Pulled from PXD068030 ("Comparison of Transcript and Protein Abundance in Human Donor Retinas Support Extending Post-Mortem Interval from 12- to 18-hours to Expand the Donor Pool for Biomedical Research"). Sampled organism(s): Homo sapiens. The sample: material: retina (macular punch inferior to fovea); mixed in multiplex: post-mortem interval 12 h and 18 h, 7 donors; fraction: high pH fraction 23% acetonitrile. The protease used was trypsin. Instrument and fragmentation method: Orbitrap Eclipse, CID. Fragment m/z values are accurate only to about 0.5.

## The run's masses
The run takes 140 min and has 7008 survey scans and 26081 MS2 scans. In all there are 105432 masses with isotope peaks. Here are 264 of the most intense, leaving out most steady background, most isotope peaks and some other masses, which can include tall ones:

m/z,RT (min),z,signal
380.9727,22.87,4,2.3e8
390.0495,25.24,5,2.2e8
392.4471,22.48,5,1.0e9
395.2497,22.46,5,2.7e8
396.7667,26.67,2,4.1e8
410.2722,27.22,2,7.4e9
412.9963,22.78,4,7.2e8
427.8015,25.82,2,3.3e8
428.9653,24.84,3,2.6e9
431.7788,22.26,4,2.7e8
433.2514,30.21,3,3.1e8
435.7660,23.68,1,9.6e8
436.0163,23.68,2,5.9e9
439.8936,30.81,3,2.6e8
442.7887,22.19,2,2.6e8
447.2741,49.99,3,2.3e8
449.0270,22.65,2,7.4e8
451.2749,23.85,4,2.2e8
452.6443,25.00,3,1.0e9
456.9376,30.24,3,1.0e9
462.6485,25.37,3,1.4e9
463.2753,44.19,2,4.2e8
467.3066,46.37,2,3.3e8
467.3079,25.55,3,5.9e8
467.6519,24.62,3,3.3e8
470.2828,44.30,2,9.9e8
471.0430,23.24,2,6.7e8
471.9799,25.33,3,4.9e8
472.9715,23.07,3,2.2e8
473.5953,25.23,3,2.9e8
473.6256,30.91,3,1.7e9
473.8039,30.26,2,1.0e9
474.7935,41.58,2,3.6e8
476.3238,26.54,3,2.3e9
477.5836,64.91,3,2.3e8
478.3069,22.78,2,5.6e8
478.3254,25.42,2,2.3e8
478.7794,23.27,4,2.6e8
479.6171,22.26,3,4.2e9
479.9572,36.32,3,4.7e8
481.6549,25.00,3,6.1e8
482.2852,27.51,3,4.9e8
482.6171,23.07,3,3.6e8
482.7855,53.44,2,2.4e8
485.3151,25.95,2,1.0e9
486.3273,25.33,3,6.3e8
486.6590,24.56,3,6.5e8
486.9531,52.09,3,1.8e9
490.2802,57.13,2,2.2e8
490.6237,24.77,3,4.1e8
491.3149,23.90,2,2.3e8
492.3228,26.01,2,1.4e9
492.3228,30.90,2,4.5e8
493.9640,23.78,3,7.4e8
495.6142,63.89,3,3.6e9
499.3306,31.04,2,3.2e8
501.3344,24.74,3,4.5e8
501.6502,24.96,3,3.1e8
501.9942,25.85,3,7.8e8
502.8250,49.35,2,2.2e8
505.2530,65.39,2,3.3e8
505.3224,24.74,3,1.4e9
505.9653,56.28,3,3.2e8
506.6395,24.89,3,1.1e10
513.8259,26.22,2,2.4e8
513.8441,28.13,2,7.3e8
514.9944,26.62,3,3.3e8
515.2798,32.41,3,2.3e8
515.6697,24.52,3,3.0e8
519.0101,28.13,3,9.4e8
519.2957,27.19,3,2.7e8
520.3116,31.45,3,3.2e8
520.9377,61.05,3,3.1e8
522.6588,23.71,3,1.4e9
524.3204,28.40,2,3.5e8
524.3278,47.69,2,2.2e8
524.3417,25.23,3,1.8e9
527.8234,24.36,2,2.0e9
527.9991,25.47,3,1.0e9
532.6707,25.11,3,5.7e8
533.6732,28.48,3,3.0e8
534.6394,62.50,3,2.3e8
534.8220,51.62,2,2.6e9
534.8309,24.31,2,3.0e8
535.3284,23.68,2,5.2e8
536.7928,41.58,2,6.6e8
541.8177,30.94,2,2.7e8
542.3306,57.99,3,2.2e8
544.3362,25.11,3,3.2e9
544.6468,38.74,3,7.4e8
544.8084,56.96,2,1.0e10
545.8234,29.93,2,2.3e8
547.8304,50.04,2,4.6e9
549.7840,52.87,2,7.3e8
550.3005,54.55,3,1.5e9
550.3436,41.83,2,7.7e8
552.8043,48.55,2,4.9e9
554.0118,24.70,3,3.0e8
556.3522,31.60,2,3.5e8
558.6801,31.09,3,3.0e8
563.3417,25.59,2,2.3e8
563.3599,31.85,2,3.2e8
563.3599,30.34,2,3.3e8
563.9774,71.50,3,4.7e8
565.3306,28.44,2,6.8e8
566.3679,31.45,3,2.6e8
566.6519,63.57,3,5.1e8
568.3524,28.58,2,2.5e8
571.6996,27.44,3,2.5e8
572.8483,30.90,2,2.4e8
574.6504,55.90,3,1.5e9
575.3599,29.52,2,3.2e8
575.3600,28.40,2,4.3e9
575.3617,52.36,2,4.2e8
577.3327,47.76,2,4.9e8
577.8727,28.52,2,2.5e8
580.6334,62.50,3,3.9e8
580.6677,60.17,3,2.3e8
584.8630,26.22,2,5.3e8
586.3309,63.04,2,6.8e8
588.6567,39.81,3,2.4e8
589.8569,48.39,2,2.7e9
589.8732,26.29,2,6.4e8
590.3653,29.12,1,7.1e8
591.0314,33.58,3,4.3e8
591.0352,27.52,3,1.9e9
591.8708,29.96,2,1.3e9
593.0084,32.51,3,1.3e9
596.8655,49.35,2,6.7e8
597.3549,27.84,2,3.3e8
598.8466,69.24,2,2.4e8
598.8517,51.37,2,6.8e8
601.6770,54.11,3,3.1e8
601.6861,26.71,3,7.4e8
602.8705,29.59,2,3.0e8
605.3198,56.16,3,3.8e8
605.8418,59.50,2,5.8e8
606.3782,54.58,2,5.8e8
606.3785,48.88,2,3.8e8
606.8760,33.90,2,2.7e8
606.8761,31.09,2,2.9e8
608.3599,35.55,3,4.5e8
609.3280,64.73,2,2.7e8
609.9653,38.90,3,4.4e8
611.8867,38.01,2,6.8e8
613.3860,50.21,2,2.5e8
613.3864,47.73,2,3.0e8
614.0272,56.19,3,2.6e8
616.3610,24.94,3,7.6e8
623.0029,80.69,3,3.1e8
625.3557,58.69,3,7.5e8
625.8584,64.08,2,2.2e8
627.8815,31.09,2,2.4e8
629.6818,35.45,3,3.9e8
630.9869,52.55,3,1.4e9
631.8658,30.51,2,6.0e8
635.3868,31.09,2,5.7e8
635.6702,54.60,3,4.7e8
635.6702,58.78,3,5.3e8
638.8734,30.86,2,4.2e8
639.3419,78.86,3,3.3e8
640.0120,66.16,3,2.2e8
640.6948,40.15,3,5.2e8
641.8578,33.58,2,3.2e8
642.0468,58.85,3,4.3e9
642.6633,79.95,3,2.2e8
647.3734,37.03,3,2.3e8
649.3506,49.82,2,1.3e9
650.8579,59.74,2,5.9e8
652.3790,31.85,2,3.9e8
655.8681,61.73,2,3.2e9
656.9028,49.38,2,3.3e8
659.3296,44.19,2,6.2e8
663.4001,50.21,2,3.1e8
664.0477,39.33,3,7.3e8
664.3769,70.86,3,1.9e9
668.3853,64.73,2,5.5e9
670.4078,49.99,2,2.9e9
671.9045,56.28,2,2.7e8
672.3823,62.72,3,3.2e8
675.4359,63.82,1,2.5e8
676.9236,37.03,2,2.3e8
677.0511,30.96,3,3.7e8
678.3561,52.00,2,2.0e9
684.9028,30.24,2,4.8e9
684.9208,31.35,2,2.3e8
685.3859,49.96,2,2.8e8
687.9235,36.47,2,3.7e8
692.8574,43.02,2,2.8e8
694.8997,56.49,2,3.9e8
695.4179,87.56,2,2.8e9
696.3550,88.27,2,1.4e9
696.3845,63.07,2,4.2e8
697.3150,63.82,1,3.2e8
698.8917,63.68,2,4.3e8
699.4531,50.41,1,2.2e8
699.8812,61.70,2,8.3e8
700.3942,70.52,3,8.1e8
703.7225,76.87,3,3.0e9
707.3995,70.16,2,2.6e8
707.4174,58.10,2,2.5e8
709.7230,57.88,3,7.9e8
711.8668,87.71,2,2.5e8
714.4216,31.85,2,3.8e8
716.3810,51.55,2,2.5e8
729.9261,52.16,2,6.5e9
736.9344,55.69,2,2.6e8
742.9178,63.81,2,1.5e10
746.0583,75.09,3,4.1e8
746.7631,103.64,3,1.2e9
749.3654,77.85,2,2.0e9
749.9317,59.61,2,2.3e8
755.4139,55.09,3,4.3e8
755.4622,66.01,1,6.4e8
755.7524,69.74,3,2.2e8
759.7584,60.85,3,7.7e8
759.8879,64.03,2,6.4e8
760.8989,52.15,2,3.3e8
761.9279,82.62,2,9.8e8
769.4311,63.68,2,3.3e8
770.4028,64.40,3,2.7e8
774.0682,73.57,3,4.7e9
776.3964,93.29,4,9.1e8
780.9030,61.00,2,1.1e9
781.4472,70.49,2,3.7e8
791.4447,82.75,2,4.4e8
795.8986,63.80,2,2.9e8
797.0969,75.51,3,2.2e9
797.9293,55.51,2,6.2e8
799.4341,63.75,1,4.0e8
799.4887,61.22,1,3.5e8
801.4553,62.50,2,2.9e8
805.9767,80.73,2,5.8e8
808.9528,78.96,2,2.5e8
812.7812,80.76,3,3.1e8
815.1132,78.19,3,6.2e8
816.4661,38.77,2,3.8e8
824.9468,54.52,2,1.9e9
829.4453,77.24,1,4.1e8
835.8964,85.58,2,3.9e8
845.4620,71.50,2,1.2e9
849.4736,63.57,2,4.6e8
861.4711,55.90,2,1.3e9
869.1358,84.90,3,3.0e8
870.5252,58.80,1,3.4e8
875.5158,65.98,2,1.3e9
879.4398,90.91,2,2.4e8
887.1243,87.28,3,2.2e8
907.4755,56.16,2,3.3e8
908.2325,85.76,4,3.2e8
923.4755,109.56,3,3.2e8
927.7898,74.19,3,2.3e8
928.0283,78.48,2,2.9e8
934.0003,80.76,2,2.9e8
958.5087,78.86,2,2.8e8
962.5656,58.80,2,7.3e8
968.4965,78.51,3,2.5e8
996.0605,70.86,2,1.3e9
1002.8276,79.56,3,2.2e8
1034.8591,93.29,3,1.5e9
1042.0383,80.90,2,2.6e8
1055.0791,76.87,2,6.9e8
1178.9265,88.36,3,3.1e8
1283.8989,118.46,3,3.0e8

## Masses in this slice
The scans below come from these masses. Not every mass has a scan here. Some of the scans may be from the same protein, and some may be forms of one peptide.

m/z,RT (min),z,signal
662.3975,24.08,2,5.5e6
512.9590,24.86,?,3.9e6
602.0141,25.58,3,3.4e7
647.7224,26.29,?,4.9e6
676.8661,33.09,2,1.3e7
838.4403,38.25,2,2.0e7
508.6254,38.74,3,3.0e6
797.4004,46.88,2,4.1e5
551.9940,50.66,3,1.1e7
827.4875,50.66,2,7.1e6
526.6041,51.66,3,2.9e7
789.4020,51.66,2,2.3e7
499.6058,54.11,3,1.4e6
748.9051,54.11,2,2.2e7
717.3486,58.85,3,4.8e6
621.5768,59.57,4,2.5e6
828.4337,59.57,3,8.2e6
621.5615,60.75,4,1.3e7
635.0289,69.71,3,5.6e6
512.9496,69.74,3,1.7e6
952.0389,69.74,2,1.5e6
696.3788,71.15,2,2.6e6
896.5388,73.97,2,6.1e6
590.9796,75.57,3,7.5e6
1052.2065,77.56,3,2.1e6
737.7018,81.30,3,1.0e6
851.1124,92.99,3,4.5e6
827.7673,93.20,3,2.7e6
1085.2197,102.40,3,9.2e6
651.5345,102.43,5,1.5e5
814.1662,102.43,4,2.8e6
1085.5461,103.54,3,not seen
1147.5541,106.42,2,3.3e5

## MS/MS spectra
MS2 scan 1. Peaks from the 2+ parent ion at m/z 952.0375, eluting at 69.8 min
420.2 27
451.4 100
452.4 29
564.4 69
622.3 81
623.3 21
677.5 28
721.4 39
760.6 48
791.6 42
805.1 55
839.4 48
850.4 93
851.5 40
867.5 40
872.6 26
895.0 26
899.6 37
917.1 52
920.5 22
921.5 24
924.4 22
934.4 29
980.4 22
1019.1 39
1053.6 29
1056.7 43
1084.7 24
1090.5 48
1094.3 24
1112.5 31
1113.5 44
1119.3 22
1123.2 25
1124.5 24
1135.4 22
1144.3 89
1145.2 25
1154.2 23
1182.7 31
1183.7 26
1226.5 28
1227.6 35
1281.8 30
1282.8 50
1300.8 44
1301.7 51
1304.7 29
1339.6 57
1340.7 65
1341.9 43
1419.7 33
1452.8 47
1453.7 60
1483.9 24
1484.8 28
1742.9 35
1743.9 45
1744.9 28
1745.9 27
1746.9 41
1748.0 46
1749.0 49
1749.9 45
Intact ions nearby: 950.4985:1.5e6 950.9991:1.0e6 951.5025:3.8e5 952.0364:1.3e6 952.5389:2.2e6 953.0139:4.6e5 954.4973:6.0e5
What each peak is:
- 420.2: b1
- 451.4: y1
- 452.4: y1 M+1
- 564.4: y2
- 622.3: b3
- 623.3: b3 M+1
- 677.5: y3
- 721.4: b4
- 791.6: y4
- 850.4: b5
- 851.5: b5 M+1
- 921.5: a6
- 1053.6: y6
- 1112.5: b7
- 1182.7: y7
- 1183.7: y7 M+1
- 1226.5: b8
- 1281.8: y8
- 1339.6: b9
- 1452.8: b10
- 1483.9: y10
Best hit: (tmtpro)-DSDVEVYNIIK(tmtpro) 99%
Protein: Serine hydroxymethyltransferase, cytosolic (SHMT1, P34896)

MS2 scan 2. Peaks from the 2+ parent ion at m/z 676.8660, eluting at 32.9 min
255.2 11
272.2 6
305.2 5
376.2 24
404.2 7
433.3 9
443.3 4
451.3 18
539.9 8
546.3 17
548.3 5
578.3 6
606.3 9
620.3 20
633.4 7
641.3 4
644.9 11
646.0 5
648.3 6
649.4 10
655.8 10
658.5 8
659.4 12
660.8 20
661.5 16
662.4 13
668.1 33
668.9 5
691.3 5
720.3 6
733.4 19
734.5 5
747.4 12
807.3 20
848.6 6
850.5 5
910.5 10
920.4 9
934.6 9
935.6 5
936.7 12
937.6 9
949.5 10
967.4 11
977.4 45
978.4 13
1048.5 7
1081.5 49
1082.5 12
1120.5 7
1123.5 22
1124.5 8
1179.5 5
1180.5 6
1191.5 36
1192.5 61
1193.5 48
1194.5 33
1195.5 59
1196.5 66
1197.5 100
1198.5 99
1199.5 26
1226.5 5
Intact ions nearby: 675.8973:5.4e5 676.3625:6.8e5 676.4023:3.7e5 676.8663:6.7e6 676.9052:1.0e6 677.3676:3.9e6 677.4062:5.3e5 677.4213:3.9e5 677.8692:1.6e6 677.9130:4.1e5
What each peak is:
- 255.2: y2-NH3
- 272.2: y2
- 376.2: b1
- 404.2: y7^2
- 433.3: b2
- 443.3: y4
- 546.3: b3
- 606.3: y5
- 633.4: b4
- 668.1: parent-H2O^2
- 720.3: y6
- 747.4: b5
- 807.3: y7
- 910.5: b6
- 920.4: y8
- 949.5: b7-H2O
- 967.4: b7
- 977.4: y9
- 978.4: y9 M+1
- 1081.5: b8
- 1082.5: b8 M+1
Best hit: (tmtpro)-AGLSNYGNPR 99%
Protein: Glucose-6-phosphate exchanger SLC37A4 (SLC37A4, O43826)

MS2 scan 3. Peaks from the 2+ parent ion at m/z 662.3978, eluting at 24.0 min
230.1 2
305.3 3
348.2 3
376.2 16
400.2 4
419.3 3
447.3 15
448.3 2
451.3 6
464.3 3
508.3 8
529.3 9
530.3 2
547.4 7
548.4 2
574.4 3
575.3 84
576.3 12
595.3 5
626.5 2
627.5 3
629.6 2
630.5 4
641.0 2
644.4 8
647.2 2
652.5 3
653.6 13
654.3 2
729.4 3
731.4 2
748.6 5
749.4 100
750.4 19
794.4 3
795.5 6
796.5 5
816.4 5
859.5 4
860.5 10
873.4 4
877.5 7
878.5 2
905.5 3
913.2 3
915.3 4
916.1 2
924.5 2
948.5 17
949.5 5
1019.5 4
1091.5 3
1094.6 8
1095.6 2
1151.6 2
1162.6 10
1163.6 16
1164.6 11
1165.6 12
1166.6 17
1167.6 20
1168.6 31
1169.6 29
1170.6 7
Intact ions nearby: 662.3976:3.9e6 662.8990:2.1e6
What each peak is:
- 348.2: a1
- 376.2: b1
- 419.3: a2
- 447.3: b2
- 448.3: b2 M+1
- 451.3: y1
- 508.3: y2
- 547.4: a3
- 575.3: b3
- 576.3: b3 M+1
- 595.3: y3
- 644.4: a4
- 652.5: y4
- 653.6: parent-H2O^2
- 654.3: b4-H2O
- 729.4: b5
- 731.4: y5-H2O
- 749.4: y5
- 750.4: y5 M+1
- 816.4: b6
- 859.5: y6-H2O
- 860.5: y6-NH3
- 873.4: b7
- 877.5: y6
- 878.5: y6 M+1
- 948.5: y7
- 949.5: y7 M+1
Best hit: (tmtpro)-AAQPGSGK(tmtpro) 99%
Protein: Lupus La protein (SSB, P05455)

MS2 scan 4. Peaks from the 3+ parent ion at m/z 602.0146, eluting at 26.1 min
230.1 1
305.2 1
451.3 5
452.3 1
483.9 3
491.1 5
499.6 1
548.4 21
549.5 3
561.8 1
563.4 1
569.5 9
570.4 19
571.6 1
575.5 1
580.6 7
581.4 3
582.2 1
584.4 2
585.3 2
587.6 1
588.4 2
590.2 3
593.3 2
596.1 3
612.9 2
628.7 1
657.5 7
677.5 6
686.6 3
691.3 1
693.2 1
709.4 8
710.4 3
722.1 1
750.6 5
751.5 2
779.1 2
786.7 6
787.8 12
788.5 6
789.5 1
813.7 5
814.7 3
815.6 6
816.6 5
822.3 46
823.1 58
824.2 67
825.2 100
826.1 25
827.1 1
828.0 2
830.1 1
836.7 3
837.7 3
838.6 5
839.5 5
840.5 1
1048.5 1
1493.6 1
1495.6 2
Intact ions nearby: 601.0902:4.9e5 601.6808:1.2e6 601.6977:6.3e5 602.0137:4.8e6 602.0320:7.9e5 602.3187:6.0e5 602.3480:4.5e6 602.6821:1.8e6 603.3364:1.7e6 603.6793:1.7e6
What each peak is:
- 451.3: y1
- 452.3: y1 M+1
- 548.4: b5^2 or b3
- 580.6: y2
- 581.4: y2 M+1
- 596.1: parent-H2O^3
- 612.9: b6^2
- 657.5: y6^2
- 677.5: b7^2
- 709.4: y3
- 710.4: y3 M+1
- 824.2: y4
Best hit: (tmtpro)-GEGK(tmtpro)DEEK(tmtpro) 99%
Protein: KH domain-containing, RNA-binding, signal transduction-associated protein 3 (KHDRBS3, O75525)

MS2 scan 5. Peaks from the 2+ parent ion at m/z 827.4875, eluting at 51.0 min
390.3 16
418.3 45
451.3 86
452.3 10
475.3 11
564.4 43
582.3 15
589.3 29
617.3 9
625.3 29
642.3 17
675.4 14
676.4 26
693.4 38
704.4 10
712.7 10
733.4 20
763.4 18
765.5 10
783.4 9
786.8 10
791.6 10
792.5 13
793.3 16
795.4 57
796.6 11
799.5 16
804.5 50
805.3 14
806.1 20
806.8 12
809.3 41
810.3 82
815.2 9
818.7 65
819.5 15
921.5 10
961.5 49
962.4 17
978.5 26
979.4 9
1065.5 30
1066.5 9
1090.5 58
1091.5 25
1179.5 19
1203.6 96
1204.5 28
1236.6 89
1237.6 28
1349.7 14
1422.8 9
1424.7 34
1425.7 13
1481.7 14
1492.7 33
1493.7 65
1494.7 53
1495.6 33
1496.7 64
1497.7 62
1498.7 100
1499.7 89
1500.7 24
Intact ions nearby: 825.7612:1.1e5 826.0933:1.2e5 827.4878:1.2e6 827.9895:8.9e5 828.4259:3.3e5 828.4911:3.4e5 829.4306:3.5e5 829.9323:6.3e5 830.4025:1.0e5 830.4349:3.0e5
What each peak is:
- 390.3: a1
- 418.3: b1
- 451.3: y1
- 452.3: y1 M+1
- 475.3: b2
- 564.4: y2
- 589.3: b3
- 675.4: y3-H2O
- 676.4: b4
- 693.4: y3
- 733.4: b5
- 804.5: y4-H2O or a6
- 818.7: parent-H2O^2
- 921.5: y5
- 961.5: b7
- 962.4: b7 M+1
- 978.5: y6
- 979.4: y6 M+1
- 1065.5: y7
- 1066.5: y7 M+1
- 1090.5: b8
- 1091.5: b8 M+1
- 1179.5: y8
- 1203.6: b9
- 1204.5: b9 M+1
- 1236.6: y9
- 1237.6: y9 M+1
Best hit: (tmtpro)-IGNSGVEEIK(tmtpro) 99%
Protein: Serine/threonine-protein kinase 38-like (STK38L, Q9Y2H1)

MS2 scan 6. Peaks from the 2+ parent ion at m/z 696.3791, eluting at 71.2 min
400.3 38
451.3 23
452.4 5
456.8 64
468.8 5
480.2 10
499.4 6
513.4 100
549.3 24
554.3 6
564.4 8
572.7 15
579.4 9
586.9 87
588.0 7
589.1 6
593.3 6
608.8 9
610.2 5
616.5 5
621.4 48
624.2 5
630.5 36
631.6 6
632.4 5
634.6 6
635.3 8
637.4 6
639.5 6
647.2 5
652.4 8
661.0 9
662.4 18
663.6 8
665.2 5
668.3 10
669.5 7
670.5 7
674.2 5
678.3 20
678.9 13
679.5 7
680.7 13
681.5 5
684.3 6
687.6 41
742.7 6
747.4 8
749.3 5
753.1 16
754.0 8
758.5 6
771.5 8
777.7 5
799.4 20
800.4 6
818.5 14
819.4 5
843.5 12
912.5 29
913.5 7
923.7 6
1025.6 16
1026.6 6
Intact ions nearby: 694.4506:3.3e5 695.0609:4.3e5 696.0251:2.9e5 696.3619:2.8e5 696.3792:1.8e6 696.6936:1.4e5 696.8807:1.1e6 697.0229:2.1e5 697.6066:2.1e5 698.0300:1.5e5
What each peak is:
- 400.3: b4^2
- 456.8: b5^2
- 480.2: y4
- 513.4: b6^2
- 549.3: b2
- 586.9: b7^2
- 593.3: y5
- 630.5: b8^2
- 662.4: b3
- 687.6: parent-H2O^2
- 799.4: b4
- 800.4: b4 M+1
- 843.5: y7
- 912.5: b5
- 913.5: b5 M+1
- 1025.6: b6
- 1026.6: b6 M+1
Best hit: (tmtpro)-EDLHILFSN 99%
Protein: Lupus La protein (SSB, P05455)

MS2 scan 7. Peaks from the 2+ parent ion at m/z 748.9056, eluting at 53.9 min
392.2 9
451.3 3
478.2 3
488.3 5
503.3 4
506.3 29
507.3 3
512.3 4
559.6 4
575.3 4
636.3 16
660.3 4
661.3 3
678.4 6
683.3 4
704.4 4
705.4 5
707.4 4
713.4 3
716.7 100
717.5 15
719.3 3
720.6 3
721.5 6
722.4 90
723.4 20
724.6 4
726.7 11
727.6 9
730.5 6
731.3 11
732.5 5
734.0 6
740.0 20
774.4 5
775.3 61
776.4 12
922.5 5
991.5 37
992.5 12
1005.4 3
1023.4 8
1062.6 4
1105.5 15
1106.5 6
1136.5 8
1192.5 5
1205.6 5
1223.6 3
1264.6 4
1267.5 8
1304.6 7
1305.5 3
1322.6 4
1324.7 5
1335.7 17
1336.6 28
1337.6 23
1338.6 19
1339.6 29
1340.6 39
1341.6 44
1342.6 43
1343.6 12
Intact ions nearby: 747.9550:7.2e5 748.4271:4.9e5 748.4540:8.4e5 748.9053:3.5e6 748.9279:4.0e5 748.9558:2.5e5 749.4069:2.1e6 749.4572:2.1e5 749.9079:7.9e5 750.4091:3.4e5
What each peak is:
- 392.2: b1
- 478.2: a2
- 488.3: b2-H2O
- 506.3: b2
- 507.3: b2 M+1
- 660.3: b4
- 704.4: y6-H2O
- 705.4: y6-NH3
- 722.4: y6
- 723.4: y6 M+1
- 740.0: parent-H2O^2
- 775.3: b5
- 776.4: b5 M+1
- 922.5: b6
- 991.5: y9
- 992.5: y9 M+1
- 1023.4: b7
- 1105.5: y10
- 1106.5: y10 M+1
- 1136.5: b8
- 1205.6: b9-H2O
- 1223.6: b9
- 1304.6: b10-H2O
- 1305.5: b10-H2O M+1
- 1322.6: b10
Best hit: (tmtpro)-SNPGDFTLSVR 99%
Protein: Tyrosine-protein phosphatase non-receptor type 11 (PTPN11, Q06124)

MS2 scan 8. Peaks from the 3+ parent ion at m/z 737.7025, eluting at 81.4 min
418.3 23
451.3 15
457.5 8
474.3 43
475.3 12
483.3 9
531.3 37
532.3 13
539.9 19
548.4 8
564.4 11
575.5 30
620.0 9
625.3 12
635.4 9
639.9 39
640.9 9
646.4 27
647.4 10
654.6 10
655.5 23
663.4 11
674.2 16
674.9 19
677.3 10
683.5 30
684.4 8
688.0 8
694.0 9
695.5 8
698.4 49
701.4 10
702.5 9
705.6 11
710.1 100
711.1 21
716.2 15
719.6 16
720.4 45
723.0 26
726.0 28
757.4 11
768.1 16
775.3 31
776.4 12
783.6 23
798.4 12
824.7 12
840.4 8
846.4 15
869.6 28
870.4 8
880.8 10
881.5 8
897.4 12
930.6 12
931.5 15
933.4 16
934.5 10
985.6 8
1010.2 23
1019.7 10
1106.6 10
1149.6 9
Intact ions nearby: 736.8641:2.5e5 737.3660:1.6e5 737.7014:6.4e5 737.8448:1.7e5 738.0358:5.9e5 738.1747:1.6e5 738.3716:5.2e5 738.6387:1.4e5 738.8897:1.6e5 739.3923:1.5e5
What each peak is:
- 418.3: b1
- 474.3: y4
- 475.3: y4 M+1
- 531.3: y5
- 532.3: y5 M+1
- 575.5: b7^2
- 639.9: b8^2
- 646.4: y6
- 647.4: y6 M+1
- 683.5: b9^2
- 701.4: b3
- 705.6: y13^2
- 710.1: b10-H2O^2
- 757.4: y7-H2O
- 775.3: y7
- 776.4: y7 M+1
- 783.6: b11^2
- 846.4: y8
- 869.6: b13^2
- 897.4: y16^2
- 931.5: b5
- 933.4: y9
- 934.5: y9 M+1
- 1149.6: b7
Best hit: (tmtpro)-LPWTEFAESAEDGPTTR 99%
Protein: Beta-ureidopropionase (UPB1, Q9UBR1)

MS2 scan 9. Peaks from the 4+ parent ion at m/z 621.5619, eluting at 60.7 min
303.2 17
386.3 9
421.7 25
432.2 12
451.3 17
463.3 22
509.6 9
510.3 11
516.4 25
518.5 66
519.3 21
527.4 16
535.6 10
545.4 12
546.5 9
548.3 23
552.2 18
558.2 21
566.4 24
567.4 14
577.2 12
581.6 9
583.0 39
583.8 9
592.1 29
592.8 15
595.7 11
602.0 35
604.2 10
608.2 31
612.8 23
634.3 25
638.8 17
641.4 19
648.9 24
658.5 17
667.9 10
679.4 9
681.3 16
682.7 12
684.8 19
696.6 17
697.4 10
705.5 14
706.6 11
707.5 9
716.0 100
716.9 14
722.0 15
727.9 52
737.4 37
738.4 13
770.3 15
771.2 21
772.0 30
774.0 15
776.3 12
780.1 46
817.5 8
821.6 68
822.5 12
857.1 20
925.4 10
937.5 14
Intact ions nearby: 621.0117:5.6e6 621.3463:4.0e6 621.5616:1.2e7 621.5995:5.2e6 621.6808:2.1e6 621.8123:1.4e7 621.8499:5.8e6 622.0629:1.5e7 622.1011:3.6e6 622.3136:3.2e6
What each peak is:
- 303.2: y2
- 432.2: y3
- 527.4: y9^2
- 583.0: y15^3
- 602.0: b8^2
- 634.3: y5
- 641.4: y11^2
- 658.5: b9^2
- 705.5: y12^2
- 716.0: b10^2
- 727.9: b17^3
- 737.4: b4
- 738.4: b4 M+1
- 771.2: y6
- 774.0: y13^2
- 780.1: b11^2
- 817.5: y14^2
- 857.1: b13^2
- 925.4: y8
- 937.5: b6
Best hit: (tmtpro)-IFGDLSHQLDQPGHSDEQR 99%
Protein: Bridging integrator 3 (BIN3, Q9NQY0)

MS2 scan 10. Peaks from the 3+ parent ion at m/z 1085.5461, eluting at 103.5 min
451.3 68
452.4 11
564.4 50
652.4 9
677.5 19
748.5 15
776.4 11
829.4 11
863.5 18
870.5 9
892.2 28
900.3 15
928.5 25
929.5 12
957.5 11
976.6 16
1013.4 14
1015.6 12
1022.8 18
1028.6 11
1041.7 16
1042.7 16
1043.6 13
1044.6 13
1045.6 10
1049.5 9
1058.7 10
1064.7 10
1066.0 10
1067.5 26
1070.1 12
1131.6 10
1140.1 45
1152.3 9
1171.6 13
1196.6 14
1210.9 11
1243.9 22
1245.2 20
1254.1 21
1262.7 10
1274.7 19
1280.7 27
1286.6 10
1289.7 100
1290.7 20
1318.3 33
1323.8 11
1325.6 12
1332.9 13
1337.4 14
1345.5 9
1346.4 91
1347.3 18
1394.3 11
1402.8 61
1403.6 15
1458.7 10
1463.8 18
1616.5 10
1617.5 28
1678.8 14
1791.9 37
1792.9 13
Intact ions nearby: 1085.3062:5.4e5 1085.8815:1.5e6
What each peak is:
- 451.3: y1
- 452.4: y1 M+1
- 564.4: y2
- 652.4: b3
- 677.5: y3
- 748.5: y4
- 863.5: y5
- 870.5: y12^2
- 928.5: b5
- 929.5: b5 M+1
- 976.6: y6
- 1042.7: y16^2
- 1140.1: b17^2
- 1171.6: b7
- 1196.6: b18^2
- 1245.2: b19-H2O^2
- 1254.1: b19^2
- 1280.7: b20-H2O^2
- 1286.6: b8
- 1289.7: b20^2
- 1325.6: b9-H2O
- 1346.4: b21^2
- 1402.8: b22^2
- 1458.7: b10
- 1463.8: y10
- 1678.8: b12
- 1791.9: b13
- 1792.9: b13 M+1
Best hit: (tmtpro)-AFELYDQDGN(deam)GYIDENELDALLK(tmtpro) 95%
Protein: Calbindin (CALB1, P05937)

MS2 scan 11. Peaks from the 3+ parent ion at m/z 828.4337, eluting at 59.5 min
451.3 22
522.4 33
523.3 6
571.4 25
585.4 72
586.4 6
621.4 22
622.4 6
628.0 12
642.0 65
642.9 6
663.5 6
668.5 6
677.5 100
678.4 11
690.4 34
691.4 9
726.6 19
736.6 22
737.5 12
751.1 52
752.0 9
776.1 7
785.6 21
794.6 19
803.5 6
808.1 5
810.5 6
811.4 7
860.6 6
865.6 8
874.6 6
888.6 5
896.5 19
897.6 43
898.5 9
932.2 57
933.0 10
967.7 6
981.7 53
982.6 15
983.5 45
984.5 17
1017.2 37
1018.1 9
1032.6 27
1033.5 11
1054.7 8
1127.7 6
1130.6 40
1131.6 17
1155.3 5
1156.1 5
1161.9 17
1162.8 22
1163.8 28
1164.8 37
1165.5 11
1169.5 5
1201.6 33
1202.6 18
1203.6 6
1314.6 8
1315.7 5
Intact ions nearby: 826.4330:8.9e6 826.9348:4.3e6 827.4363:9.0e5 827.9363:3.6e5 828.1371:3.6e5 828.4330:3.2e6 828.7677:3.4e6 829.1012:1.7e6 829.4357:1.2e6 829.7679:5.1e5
What each peak is:
- 451.3: y1
- 522.4: y2
- 523.3: y2 M+1
- 585.4: b10^2
- 621.4: y3
- 622.4: y3 M+1
- 642.0: b11^2
- 668.5: b12-H2O^2
- 677.5: b12^2
- 690.4: b5
- 691.4: b5 M+1
- 726.6: y10^2
- 751.1: b13^2
- 785.6: b14-H2O^2
- 794.6: b14^2
- 803.5: b6
- 860.6: b7
- 874.6: b15^2
- 888.6: y14-H2O^2
- 896.5: y5
- 897.6: y14^2
- 932.2: b16^2
- 981.7: b17^2
- 983.5: y6
- 984.5: y6 M+1
- 1017.2: b18^2
- 1032.6: b9
- 1033.5: b9 M+1
- 1054.7: y18^2
- 1130.6: y7
- 1131.6: y7 M+1
- 1169.5: b10
- 1201.6: y8
- 1202.6: y8 M+1
- 1314.6: y9
- 1315.7: y9 M+1
Best hit: (tmtpro)-AAAGDLGGDHLAFSC(cam)DVAK(tmtpro) 99%
Protein: 3-oxoacyl-[acyl-carrier-protein] reductase (CBR4, Q8N4T8)

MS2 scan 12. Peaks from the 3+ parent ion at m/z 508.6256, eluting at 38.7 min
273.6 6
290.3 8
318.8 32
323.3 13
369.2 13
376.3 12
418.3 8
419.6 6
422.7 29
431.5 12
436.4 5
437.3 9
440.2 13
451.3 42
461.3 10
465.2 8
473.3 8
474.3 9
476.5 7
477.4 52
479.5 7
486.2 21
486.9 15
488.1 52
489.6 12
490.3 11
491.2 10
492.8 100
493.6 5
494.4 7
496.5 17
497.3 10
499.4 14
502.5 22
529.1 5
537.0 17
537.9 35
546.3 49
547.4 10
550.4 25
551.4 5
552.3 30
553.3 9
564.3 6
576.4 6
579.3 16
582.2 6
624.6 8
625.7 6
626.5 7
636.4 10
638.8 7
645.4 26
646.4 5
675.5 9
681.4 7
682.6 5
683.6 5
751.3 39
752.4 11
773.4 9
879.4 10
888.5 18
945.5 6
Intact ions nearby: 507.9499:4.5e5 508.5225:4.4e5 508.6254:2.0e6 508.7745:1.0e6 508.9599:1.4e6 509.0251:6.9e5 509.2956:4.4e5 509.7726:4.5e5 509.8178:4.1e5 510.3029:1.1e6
What each peak is:
- 290.3: y5^2
- 318.8: y6^2
- 369.2: y3
- 376.3: y7^2
- 418.3: b1
- 440.2: y8^2
- 465.2: y4-NH3
- 473.3: b6^2
- 489.6: y9^2
- 502.5: parent-H2O^3
- 546.3: b2
- 547.4: b2 M+1
- 579.3: y5
- 636.4: y6
- 645.4: b3
- 646.4: b3 M+1
- 675.5: b10^2
- 751.3: y7
- 752.4: y7 M+1
- 773.4: b4
- 879.4: y8
- 888.5: b5
- 945.5: b6
Best hit: (tmtpro)-LQVQN(deam)GPIGHR 99%
Protein: Synaptojanin-2-binding protein (SYNJ2BP, P57105)

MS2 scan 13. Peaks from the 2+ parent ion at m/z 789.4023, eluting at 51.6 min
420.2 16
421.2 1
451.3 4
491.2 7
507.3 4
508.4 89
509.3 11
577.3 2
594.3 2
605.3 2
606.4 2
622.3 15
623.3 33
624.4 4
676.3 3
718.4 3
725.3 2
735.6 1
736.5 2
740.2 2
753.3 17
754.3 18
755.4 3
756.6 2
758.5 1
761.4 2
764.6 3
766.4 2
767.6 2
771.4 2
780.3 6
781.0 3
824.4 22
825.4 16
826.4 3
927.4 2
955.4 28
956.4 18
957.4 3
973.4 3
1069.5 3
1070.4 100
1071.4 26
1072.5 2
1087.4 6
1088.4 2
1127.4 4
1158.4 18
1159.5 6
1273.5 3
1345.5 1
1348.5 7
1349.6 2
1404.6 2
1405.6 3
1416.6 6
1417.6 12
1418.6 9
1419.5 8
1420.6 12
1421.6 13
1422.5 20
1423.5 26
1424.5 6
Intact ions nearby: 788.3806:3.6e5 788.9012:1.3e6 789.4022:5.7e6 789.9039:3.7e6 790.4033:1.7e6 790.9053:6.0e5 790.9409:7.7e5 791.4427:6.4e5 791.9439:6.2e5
What each peak is:
- 420.2: b1
- 421.2: b1 M+1
- 451.3: y1
- 508.4: y2
- 509.3: y2 M+1
- 594.3: a3
- 622.3: b3
- 623.3: y3
- 624.4: y3 M+1
- 725.3: a4
- 753.3: b4
- 754.3: y4
- 755.4: y4 M+1
- 780.3: parent-H2O^2
- 824.4: b5
- 825.4: y5
- 826.4: y5 M+1
- 955.4: b6
- 956.4: y6
- 957.4: y6 M+1
- 1069.5: y7-H2O
- 1070.4: b7
- 1071.4: b7 M+1
- 1087.4: y7
- 1088.4: y7 M+1
- 1127.4: b8
- 1158.4: y8
- 1159.5: y8 M+1
Best hit: (tmtpro)-DAMMAMN(deam)GK(tmtpro) 99%
Protein: Cold-inducible RNA-binding protein (CIRBP, Q14011)

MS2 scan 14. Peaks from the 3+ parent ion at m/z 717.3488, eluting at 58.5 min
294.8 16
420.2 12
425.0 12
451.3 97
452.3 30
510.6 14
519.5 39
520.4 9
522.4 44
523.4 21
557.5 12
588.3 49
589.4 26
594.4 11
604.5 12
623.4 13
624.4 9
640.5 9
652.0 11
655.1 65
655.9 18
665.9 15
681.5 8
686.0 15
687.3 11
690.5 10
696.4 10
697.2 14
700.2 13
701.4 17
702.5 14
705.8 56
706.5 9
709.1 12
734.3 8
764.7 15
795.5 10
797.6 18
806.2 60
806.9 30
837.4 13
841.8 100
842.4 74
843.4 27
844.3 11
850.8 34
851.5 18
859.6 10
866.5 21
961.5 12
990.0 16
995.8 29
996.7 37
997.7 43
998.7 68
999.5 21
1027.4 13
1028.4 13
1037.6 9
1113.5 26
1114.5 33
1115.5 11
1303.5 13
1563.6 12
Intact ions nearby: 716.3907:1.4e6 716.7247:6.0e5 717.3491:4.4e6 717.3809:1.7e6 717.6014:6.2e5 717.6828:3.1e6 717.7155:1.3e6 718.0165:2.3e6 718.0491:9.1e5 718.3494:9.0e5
What each peak is:
- 294.8: y2^2
- 420.2: b1
- 451.3: y1
- 452.3: y1 M+1
- 588.3: y2
- 594.4: b7^2
- 652.0: b8^2
- 655.1: y8^2
- 701.4: y3
- 842.4: b4
- 843.4: b4 M+1
- 850.8: b11^2
- 1027.4: b6
Best hit: (tmtpro)-DFC(cam)DGQC(cam)DFLHK(tmtpro) 99%
Protein: Zinc finger protein castor homolog 1 (CASZ1, Q86V15)

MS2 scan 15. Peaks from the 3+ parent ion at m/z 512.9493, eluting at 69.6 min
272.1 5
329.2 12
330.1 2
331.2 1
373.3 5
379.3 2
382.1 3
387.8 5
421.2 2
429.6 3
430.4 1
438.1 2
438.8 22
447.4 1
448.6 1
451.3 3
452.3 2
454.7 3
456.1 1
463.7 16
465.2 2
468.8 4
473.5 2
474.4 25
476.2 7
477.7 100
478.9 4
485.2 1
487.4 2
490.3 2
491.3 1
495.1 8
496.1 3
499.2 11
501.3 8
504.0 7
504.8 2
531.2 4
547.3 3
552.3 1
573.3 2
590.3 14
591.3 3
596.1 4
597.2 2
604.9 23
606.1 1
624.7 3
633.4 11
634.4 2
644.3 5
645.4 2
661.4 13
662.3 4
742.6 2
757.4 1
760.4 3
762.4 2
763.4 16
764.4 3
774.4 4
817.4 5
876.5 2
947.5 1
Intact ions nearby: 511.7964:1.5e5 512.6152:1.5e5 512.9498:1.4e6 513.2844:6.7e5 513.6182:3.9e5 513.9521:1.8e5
What each peak is:
- 272.1: y2
- 329.2: y3
- 387.8: y7^2
- 438.8: b5^2
- 465.2: b6-H2O^2
- 474.4: b6^2
- 476.2: y4
- 547.3: b2
- 573.3: y5-NH3
- 590.3: y5
- 591.3: y5 M+1
- 604.9: b8^2
- 633.4: b9^2
- 644.3: y6-NH3
- 645.4: y6-NH3 M+1
- 661.4: y6
- 662.3: y6 M+1
- 763.4: b4
- 764.4: b4 M+1
- 774.4: y7
- 876.5: b5
- 947.5: b6
Best hit: (tmtpro)-LESELANFGPR 99%
Protein: Structural maintenance of chromosomes protein 1A (SMC1A, Q14683)

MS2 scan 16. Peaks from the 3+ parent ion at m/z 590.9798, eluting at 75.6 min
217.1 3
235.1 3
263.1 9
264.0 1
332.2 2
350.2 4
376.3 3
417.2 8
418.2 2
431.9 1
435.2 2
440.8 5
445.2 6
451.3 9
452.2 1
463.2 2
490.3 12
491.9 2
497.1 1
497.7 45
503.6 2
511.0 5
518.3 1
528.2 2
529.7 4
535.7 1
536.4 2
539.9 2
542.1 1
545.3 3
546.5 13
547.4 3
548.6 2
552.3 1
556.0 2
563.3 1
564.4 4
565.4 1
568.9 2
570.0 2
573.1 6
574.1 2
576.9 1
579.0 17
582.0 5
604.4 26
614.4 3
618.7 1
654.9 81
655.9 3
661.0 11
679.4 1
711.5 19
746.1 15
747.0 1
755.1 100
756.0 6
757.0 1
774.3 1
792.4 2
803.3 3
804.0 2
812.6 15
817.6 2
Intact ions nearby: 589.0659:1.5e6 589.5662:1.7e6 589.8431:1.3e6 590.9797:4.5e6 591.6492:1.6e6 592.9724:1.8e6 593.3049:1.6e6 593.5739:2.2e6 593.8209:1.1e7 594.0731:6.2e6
What each peak is:
- 235.1: a2
- 263.1: b2
- 350.2: b3
- 376.3: y3^2
- 440.8: y4^2
- 445.2: b4-H2O
- 451.3: y1
- 452.2: y1 M+1
- 463.2: b4
- 490.3: y5^2
- 497.7: y10-H2O^3
- 511.0: b9^2
- 564.4: b5
- 565.4: b5 M+1
- 579.0: b10^2
- 604.4: y7^2
- 614.4: y2
- 654.9: y8^2
- 661.0: b11^2
- 711.5: y9^2
- 746.1: y10-H2O^2
- 755.1: y10^2
- 812.6: y11^2
Best hit: FDSLTDLVEHYK(tmtpro) 99%
Protein: Tyrosine-protein phosphatase non-receptor type 11 (PTPN11, Q06124)

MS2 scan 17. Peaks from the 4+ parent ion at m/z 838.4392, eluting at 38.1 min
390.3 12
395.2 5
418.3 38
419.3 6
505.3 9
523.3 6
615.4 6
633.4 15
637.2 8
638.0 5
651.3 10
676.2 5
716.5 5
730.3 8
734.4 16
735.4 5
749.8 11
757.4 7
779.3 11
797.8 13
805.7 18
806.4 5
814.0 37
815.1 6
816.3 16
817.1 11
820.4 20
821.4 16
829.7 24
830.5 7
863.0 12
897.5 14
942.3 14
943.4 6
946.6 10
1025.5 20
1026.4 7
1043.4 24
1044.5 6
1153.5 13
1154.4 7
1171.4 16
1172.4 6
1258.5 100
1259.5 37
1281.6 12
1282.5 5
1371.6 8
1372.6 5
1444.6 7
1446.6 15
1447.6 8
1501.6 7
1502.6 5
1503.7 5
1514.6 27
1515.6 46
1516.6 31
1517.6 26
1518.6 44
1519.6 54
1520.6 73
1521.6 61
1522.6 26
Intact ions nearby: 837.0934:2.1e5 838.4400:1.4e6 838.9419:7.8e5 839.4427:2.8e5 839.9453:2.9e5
What each peak is:
- 390.3: y3
- 730.3: y13^2
- 749.8: b8^2
- 814.0: b9^2
- 863.0: y16^2
- 946.6: b12^2
Best hit: (tmtpro)-NDPK(tmtpro)PLPQQPPAPANQDQNSSQNTR 90%
Protein: B-cell CLL/lymphoma 9 protein (BCL9, O00512)

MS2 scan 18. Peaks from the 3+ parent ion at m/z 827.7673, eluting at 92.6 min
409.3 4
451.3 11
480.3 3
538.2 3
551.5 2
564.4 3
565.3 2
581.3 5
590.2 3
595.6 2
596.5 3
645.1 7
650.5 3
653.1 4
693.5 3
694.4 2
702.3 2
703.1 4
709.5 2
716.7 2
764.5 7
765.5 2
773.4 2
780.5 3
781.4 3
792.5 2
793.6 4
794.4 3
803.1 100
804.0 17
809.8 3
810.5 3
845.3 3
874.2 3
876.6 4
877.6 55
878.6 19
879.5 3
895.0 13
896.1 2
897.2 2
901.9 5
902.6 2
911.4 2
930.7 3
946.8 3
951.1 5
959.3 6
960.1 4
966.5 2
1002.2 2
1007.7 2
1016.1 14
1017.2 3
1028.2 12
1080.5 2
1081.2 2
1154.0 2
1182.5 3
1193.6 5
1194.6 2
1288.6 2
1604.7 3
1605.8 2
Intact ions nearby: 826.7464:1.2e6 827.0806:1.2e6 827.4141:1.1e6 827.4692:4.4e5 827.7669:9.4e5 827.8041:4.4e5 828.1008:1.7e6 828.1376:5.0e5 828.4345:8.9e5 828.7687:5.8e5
What each peak is:
- 409.3: y3
- 480.3: y4
- 551.5: b2
- 581.3: y5
- 650.5: b3
- 764.5: b5
- 765.5: b5 M+1
- 803.1: y14^2
- 877.6: b6
- 878.6: b6 M+1
- 951.1: b15^2
- 1028.2: b17-H2O^2
- 1182.5: y10
- 1604.7: y14
- 1605.8: y14 M+1
Best hit: (tmtpro)-VFVGGLPPDIDEDEITASFR 90%
Protein: Cytoplasmic polyadenylation element-binding protein 3 (CPEB3, Q8NE35) (or a close relative)

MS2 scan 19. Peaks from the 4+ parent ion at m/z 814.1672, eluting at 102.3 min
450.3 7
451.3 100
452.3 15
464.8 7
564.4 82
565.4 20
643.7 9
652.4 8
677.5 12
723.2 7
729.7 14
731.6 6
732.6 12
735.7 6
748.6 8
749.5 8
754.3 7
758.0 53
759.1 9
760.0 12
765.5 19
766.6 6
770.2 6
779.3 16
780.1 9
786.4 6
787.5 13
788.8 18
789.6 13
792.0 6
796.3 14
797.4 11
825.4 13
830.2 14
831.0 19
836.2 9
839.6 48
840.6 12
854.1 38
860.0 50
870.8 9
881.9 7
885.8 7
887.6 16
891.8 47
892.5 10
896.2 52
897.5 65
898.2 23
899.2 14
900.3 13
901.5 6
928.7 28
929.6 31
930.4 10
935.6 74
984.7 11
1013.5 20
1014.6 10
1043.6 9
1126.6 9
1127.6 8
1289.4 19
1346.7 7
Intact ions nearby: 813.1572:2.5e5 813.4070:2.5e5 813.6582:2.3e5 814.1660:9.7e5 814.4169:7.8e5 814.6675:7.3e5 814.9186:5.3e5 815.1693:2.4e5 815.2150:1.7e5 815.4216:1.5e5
Relative to scan 10, this peptide measures about 0.98 Da lighter. The peaks in common include scan 10's b3, b5, b20^2, y1, y2, y3, y4 and y12^2.
What each peak is:
- 451.3: y1
- 452.3: y1 M+1
- 564.4: y2
- 565.4: y2 M+1
- 652.4: b3
- 677.5: y3
- 731.6: y4-NH3
- 732.6: y10^2
- 748.6: y4
- 758.0: b11^2
- 765.5: b4
- 766.6: b4 M+1
- 788.8: y11^2
- 839.6: b12^2
- 870.8: y12^2
- 896.2: b13^2
- 928.7: b5
- 984.7: y15^2
- 1043.6: b6
- 1289.4: b20^2
Best hit: (tmtpro)-AFELYDQDGNGYIDENELDALLK(tmtpro) 99%
Protein: Calbindin (CALB1, P05937)

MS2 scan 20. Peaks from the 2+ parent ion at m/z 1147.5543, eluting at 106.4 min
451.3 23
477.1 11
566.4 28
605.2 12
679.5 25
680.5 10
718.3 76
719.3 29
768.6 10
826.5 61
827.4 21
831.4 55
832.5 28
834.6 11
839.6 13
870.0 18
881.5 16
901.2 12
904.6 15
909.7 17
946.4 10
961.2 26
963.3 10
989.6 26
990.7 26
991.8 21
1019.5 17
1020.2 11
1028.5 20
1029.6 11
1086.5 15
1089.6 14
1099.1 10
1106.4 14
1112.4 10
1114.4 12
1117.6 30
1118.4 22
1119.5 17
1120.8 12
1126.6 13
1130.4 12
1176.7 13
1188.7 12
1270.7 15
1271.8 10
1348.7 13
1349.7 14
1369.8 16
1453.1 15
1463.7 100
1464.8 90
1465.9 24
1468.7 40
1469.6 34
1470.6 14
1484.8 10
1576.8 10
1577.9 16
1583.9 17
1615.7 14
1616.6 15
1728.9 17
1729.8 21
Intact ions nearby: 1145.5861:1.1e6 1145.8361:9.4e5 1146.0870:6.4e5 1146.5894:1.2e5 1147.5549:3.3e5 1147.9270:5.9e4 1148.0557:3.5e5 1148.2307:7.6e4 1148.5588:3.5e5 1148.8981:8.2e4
What each peak is: nothing assigned
Best hit: no reliable match

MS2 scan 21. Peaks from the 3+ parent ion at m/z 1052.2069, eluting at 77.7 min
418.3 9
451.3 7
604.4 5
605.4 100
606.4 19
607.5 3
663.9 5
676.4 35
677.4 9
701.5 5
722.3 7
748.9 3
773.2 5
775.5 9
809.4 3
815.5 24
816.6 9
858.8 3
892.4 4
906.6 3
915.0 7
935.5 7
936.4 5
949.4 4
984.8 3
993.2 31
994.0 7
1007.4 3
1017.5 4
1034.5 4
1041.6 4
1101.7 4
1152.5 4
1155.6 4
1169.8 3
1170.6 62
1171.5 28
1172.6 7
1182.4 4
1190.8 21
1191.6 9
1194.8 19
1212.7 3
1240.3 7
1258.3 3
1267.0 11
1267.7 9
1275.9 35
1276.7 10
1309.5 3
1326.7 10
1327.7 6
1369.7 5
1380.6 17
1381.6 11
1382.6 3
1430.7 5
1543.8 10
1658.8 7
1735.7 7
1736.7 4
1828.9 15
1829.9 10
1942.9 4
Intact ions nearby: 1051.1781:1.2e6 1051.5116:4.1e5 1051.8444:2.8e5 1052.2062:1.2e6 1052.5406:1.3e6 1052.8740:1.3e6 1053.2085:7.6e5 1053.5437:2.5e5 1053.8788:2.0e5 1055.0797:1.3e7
What each peak is:
- 418.3: b1
- 451.3: y1
- 605.4: y3
- 606.4: y3 M+1
- 663.9: y9^2
- 676.4: y4
- 677.4: y4 M+1
- 701.5: b4
- 748.9: y11^2
- 775.5: y5
- 815.5: b5
- 816.6: b5 M+1
- 915.0: b14^2
- 935.5: y6
- 936.4: y6 M+1
- 993.2: y15^2
- 1041.6: b7
- 1101.7: b17-H2O^2
- 1152.5: b8-H2O
- 1170.6: b8 or y18^2
- 1190.8: b18^2
- 1212.7: y8
- 1240.3: b19^2
- 1267.0: b20-H2O^2 or b20-NH3^2
- 1267.7: b9
- 1275.9: b20^2
- 1326.7: y9
- 1327.7: y9 M+1
- 1430.7: b10
- 1543.8: b11
- 1658.8: b12
- 1828.9: b14
- 1829.9: b14 M+1
- 1942.9: b15
Best hit: (tmtpro)-LGPENPEEPYLDGINYNC(cam)VAPGK(tmtpro) 99%
Protein: Structural maintenance of chromosomes protein 1A (SMC1A, Q14683)

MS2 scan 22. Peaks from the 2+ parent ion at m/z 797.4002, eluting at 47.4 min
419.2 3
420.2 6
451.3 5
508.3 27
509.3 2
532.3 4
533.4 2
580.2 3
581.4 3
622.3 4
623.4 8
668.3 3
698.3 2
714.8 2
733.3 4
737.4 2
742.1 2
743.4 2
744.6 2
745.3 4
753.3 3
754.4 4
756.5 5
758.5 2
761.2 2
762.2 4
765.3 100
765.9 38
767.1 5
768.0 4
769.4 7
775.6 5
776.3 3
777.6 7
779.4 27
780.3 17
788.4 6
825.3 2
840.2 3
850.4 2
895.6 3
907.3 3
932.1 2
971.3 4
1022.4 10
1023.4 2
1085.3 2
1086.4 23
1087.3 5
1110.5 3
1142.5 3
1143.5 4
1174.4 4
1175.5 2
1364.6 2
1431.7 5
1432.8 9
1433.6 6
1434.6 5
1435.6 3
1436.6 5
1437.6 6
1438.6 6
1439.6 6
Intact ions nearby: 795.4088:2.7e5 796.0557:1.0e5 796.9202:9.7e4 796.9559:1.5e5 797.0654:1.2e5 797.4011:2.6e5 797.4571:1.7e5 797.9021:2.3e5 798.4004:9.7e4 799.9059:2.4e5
Compared with scan 13, the neutral mass is about 16.00 Da heavier. The peaks in common include that scan's b1, b3, y1, y2, y3 and y4. Moved by the same mass: scan 13's b4 to 769.4, b6 to 971.3, b7 to 1086.4, b8 to 1143.5.
What each peak is:
- 420.2: b1
- 451.3: y1
- 508.3: y2
- 509.3: y2 M+1
- 622.3: b3
- 623.4: y3
- 737.4: y4-NH3
- 754.4: y4
- 769.4: b4
- 971.3: b6
- 1086.4: b7
- 1087.3: b7 M+1
- 1143.5: b8
Best hit: (tmtpro)-DAMM(ox)AMN(deam)GK(tmtpro) 90%; (tmtpro)-DAM(ox)MAMN(deam)GK(tmtpro) 5%
Protein: Cold-inducible RNA-binding protein (CIRBP, Q14011)

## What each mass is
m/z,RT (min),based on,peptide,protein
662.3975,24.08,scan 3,(tmtpro)-AAQPGSGK(tmtpro),SSB
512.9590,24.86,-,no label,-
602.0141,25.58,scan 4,(tmtpro)-GEGK(tmtpro)DEEK(tmtpro),KHDRBS3
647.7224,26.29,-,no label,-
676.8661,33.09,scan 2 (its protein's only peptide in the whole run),(tmtpro)-AGLSNYGNPR,SLC37A4 (rests on one peptide)
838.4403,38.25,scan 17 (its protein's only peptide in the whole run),(tmtpro)-NDPK(tmtpro)PLPQQPPAPANQDQNSSQNTR,BCL9 (rests on one peptide)
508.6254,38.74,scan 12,(tmtpro)-LQVQN(deam)GPIGHR,SYNJ2BP
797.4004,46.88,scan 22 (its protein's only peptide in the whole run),(tmtpro)-DAMM(ox)AMN(deam)GK(tmtpro) (site uncertain),CIRBP (rests on one peptide)
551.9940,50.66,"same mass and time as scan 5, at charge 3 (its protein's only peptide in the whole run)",(tmtpro)-IGNSGVEEIK(tmtpro),STK38L (rests on one peptide)
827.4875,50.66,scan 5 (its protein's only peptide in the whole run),(tmtpro)-IGNSGVEEIK(tmtpro),STK38L (rests on one peptide)
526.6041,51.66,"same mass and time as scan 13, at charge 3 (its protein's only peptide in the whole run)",(tmtpro)-DAMMAMN(deam)GK(tmtpro),CIRBP (rests on one peptide)
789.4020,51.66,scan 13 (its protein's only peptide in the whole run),(tmtpro)-DAMMAMN(deam)GK(tmtpro),CIRBP (rests on one peptide)
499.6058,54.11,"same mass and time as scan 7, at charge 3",(tmtpro)-SNPGDFTLSVR,PTPN11
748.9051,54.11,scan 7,(tmtpro)-SNPGDFTLSVR,PTPN11
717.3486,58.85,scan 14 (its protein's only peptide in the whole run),(tmtpro)-DFC(cam)DGQC(cam)DFLHK(tmtpro),CASZ1 (rests on one peptide)
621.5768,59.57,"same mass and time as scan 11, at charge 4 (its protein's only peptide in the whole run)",(tmtpro)-AAAGDLGGDHLAFSC(cam)DVAK(tmtpro),CBR4 (rests on one peptide)
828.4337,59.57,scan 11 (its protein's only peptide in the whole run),(tmtpro)-AAAGDLGGDHLAFSC(cam)DVAK(tmtpro),CBR4 (rests on one peptide)
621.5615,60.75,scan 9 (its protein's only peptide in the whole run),(tmtpro)-IFGDLSHQLDQPGHSDEQR,BIN3 (rests on one peptide)
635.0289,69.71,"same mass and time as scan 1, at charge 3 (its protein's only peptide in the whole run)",(tmtpro)-DSDVEVYNIIK(tmtpro),SHMT1 (rests on one peptide)
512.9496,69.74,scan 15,(tmtpro)-LESELANFGPR,SMC1A
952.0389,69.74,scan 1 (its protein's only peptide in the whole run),(tmtpro)-DSDVEVYNIIK(tmtpro),SHMT1 (rests on one peptide)
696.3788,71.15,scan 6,(tmtpro)-EDLHILFSN,SSB
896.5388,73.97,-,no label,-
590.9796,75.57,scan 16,FDSLTDLVEHYK(tmtpro),PTPN11
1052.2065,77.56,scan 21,(tmtpro)-LGPENPEEPYLDGINYNC(cam)VAPGK(tmtpro),SMC1A
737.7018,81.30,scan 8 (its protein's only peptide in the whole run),(tmtpro)-LPWTEFAESAEDGPTTR,UPB1 (rests on one peptide)
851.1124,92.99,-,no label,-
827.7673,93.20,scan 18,(tmtpro)-VFVGGLPPDIDEDEITASFR,CPEB3 (or a close relative)
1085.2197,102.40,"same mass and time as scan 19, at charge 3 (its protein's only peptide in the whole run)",(tmtpro)-AFELYDQDGNGYIDENELDALLK(tmtpro),CALB1 (rests on one peptide)
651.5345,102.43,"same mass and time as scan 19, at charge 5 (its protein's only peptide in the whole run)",(tmtpro)-AFELYDQDGNGYIDENELDALLK(tmtpro),CALB1 (rests on one peptide)
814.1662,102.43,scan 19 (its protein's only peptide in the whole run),(tmtpro)-AFELYDQDGNGYIDENELDALLK(tmtpro),CALB1 (rests on one peptide)
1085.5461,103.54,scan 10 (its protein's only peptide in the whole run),(tmtpro)-AFELYDQDGN(deam)GYIDENELDALLK(tmtpro),CALB1 (rests on one peptide)
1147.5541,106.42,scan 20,no label,-

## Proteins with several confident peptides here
- Scans 3 and 6: 2 peptides of Lupus La protein (SSB, P05455). These scans cover residues 247-255 and 345-352 of its 408 residues.
- Scans 7 and 16: 2 peptides of Tyrosine-protein phosphatase non-receptor type 11 (PTPN11, Q06124). These scans cover residues 36-46 and 187-198 of its 593 residues.
- Scans 15 and 21: 2 peptides of Structural maintenance of chromosomes protein 1A (SMC1A, Q14683). These scans cover residues 737-747 and 1098-1120 of its 1233 residues.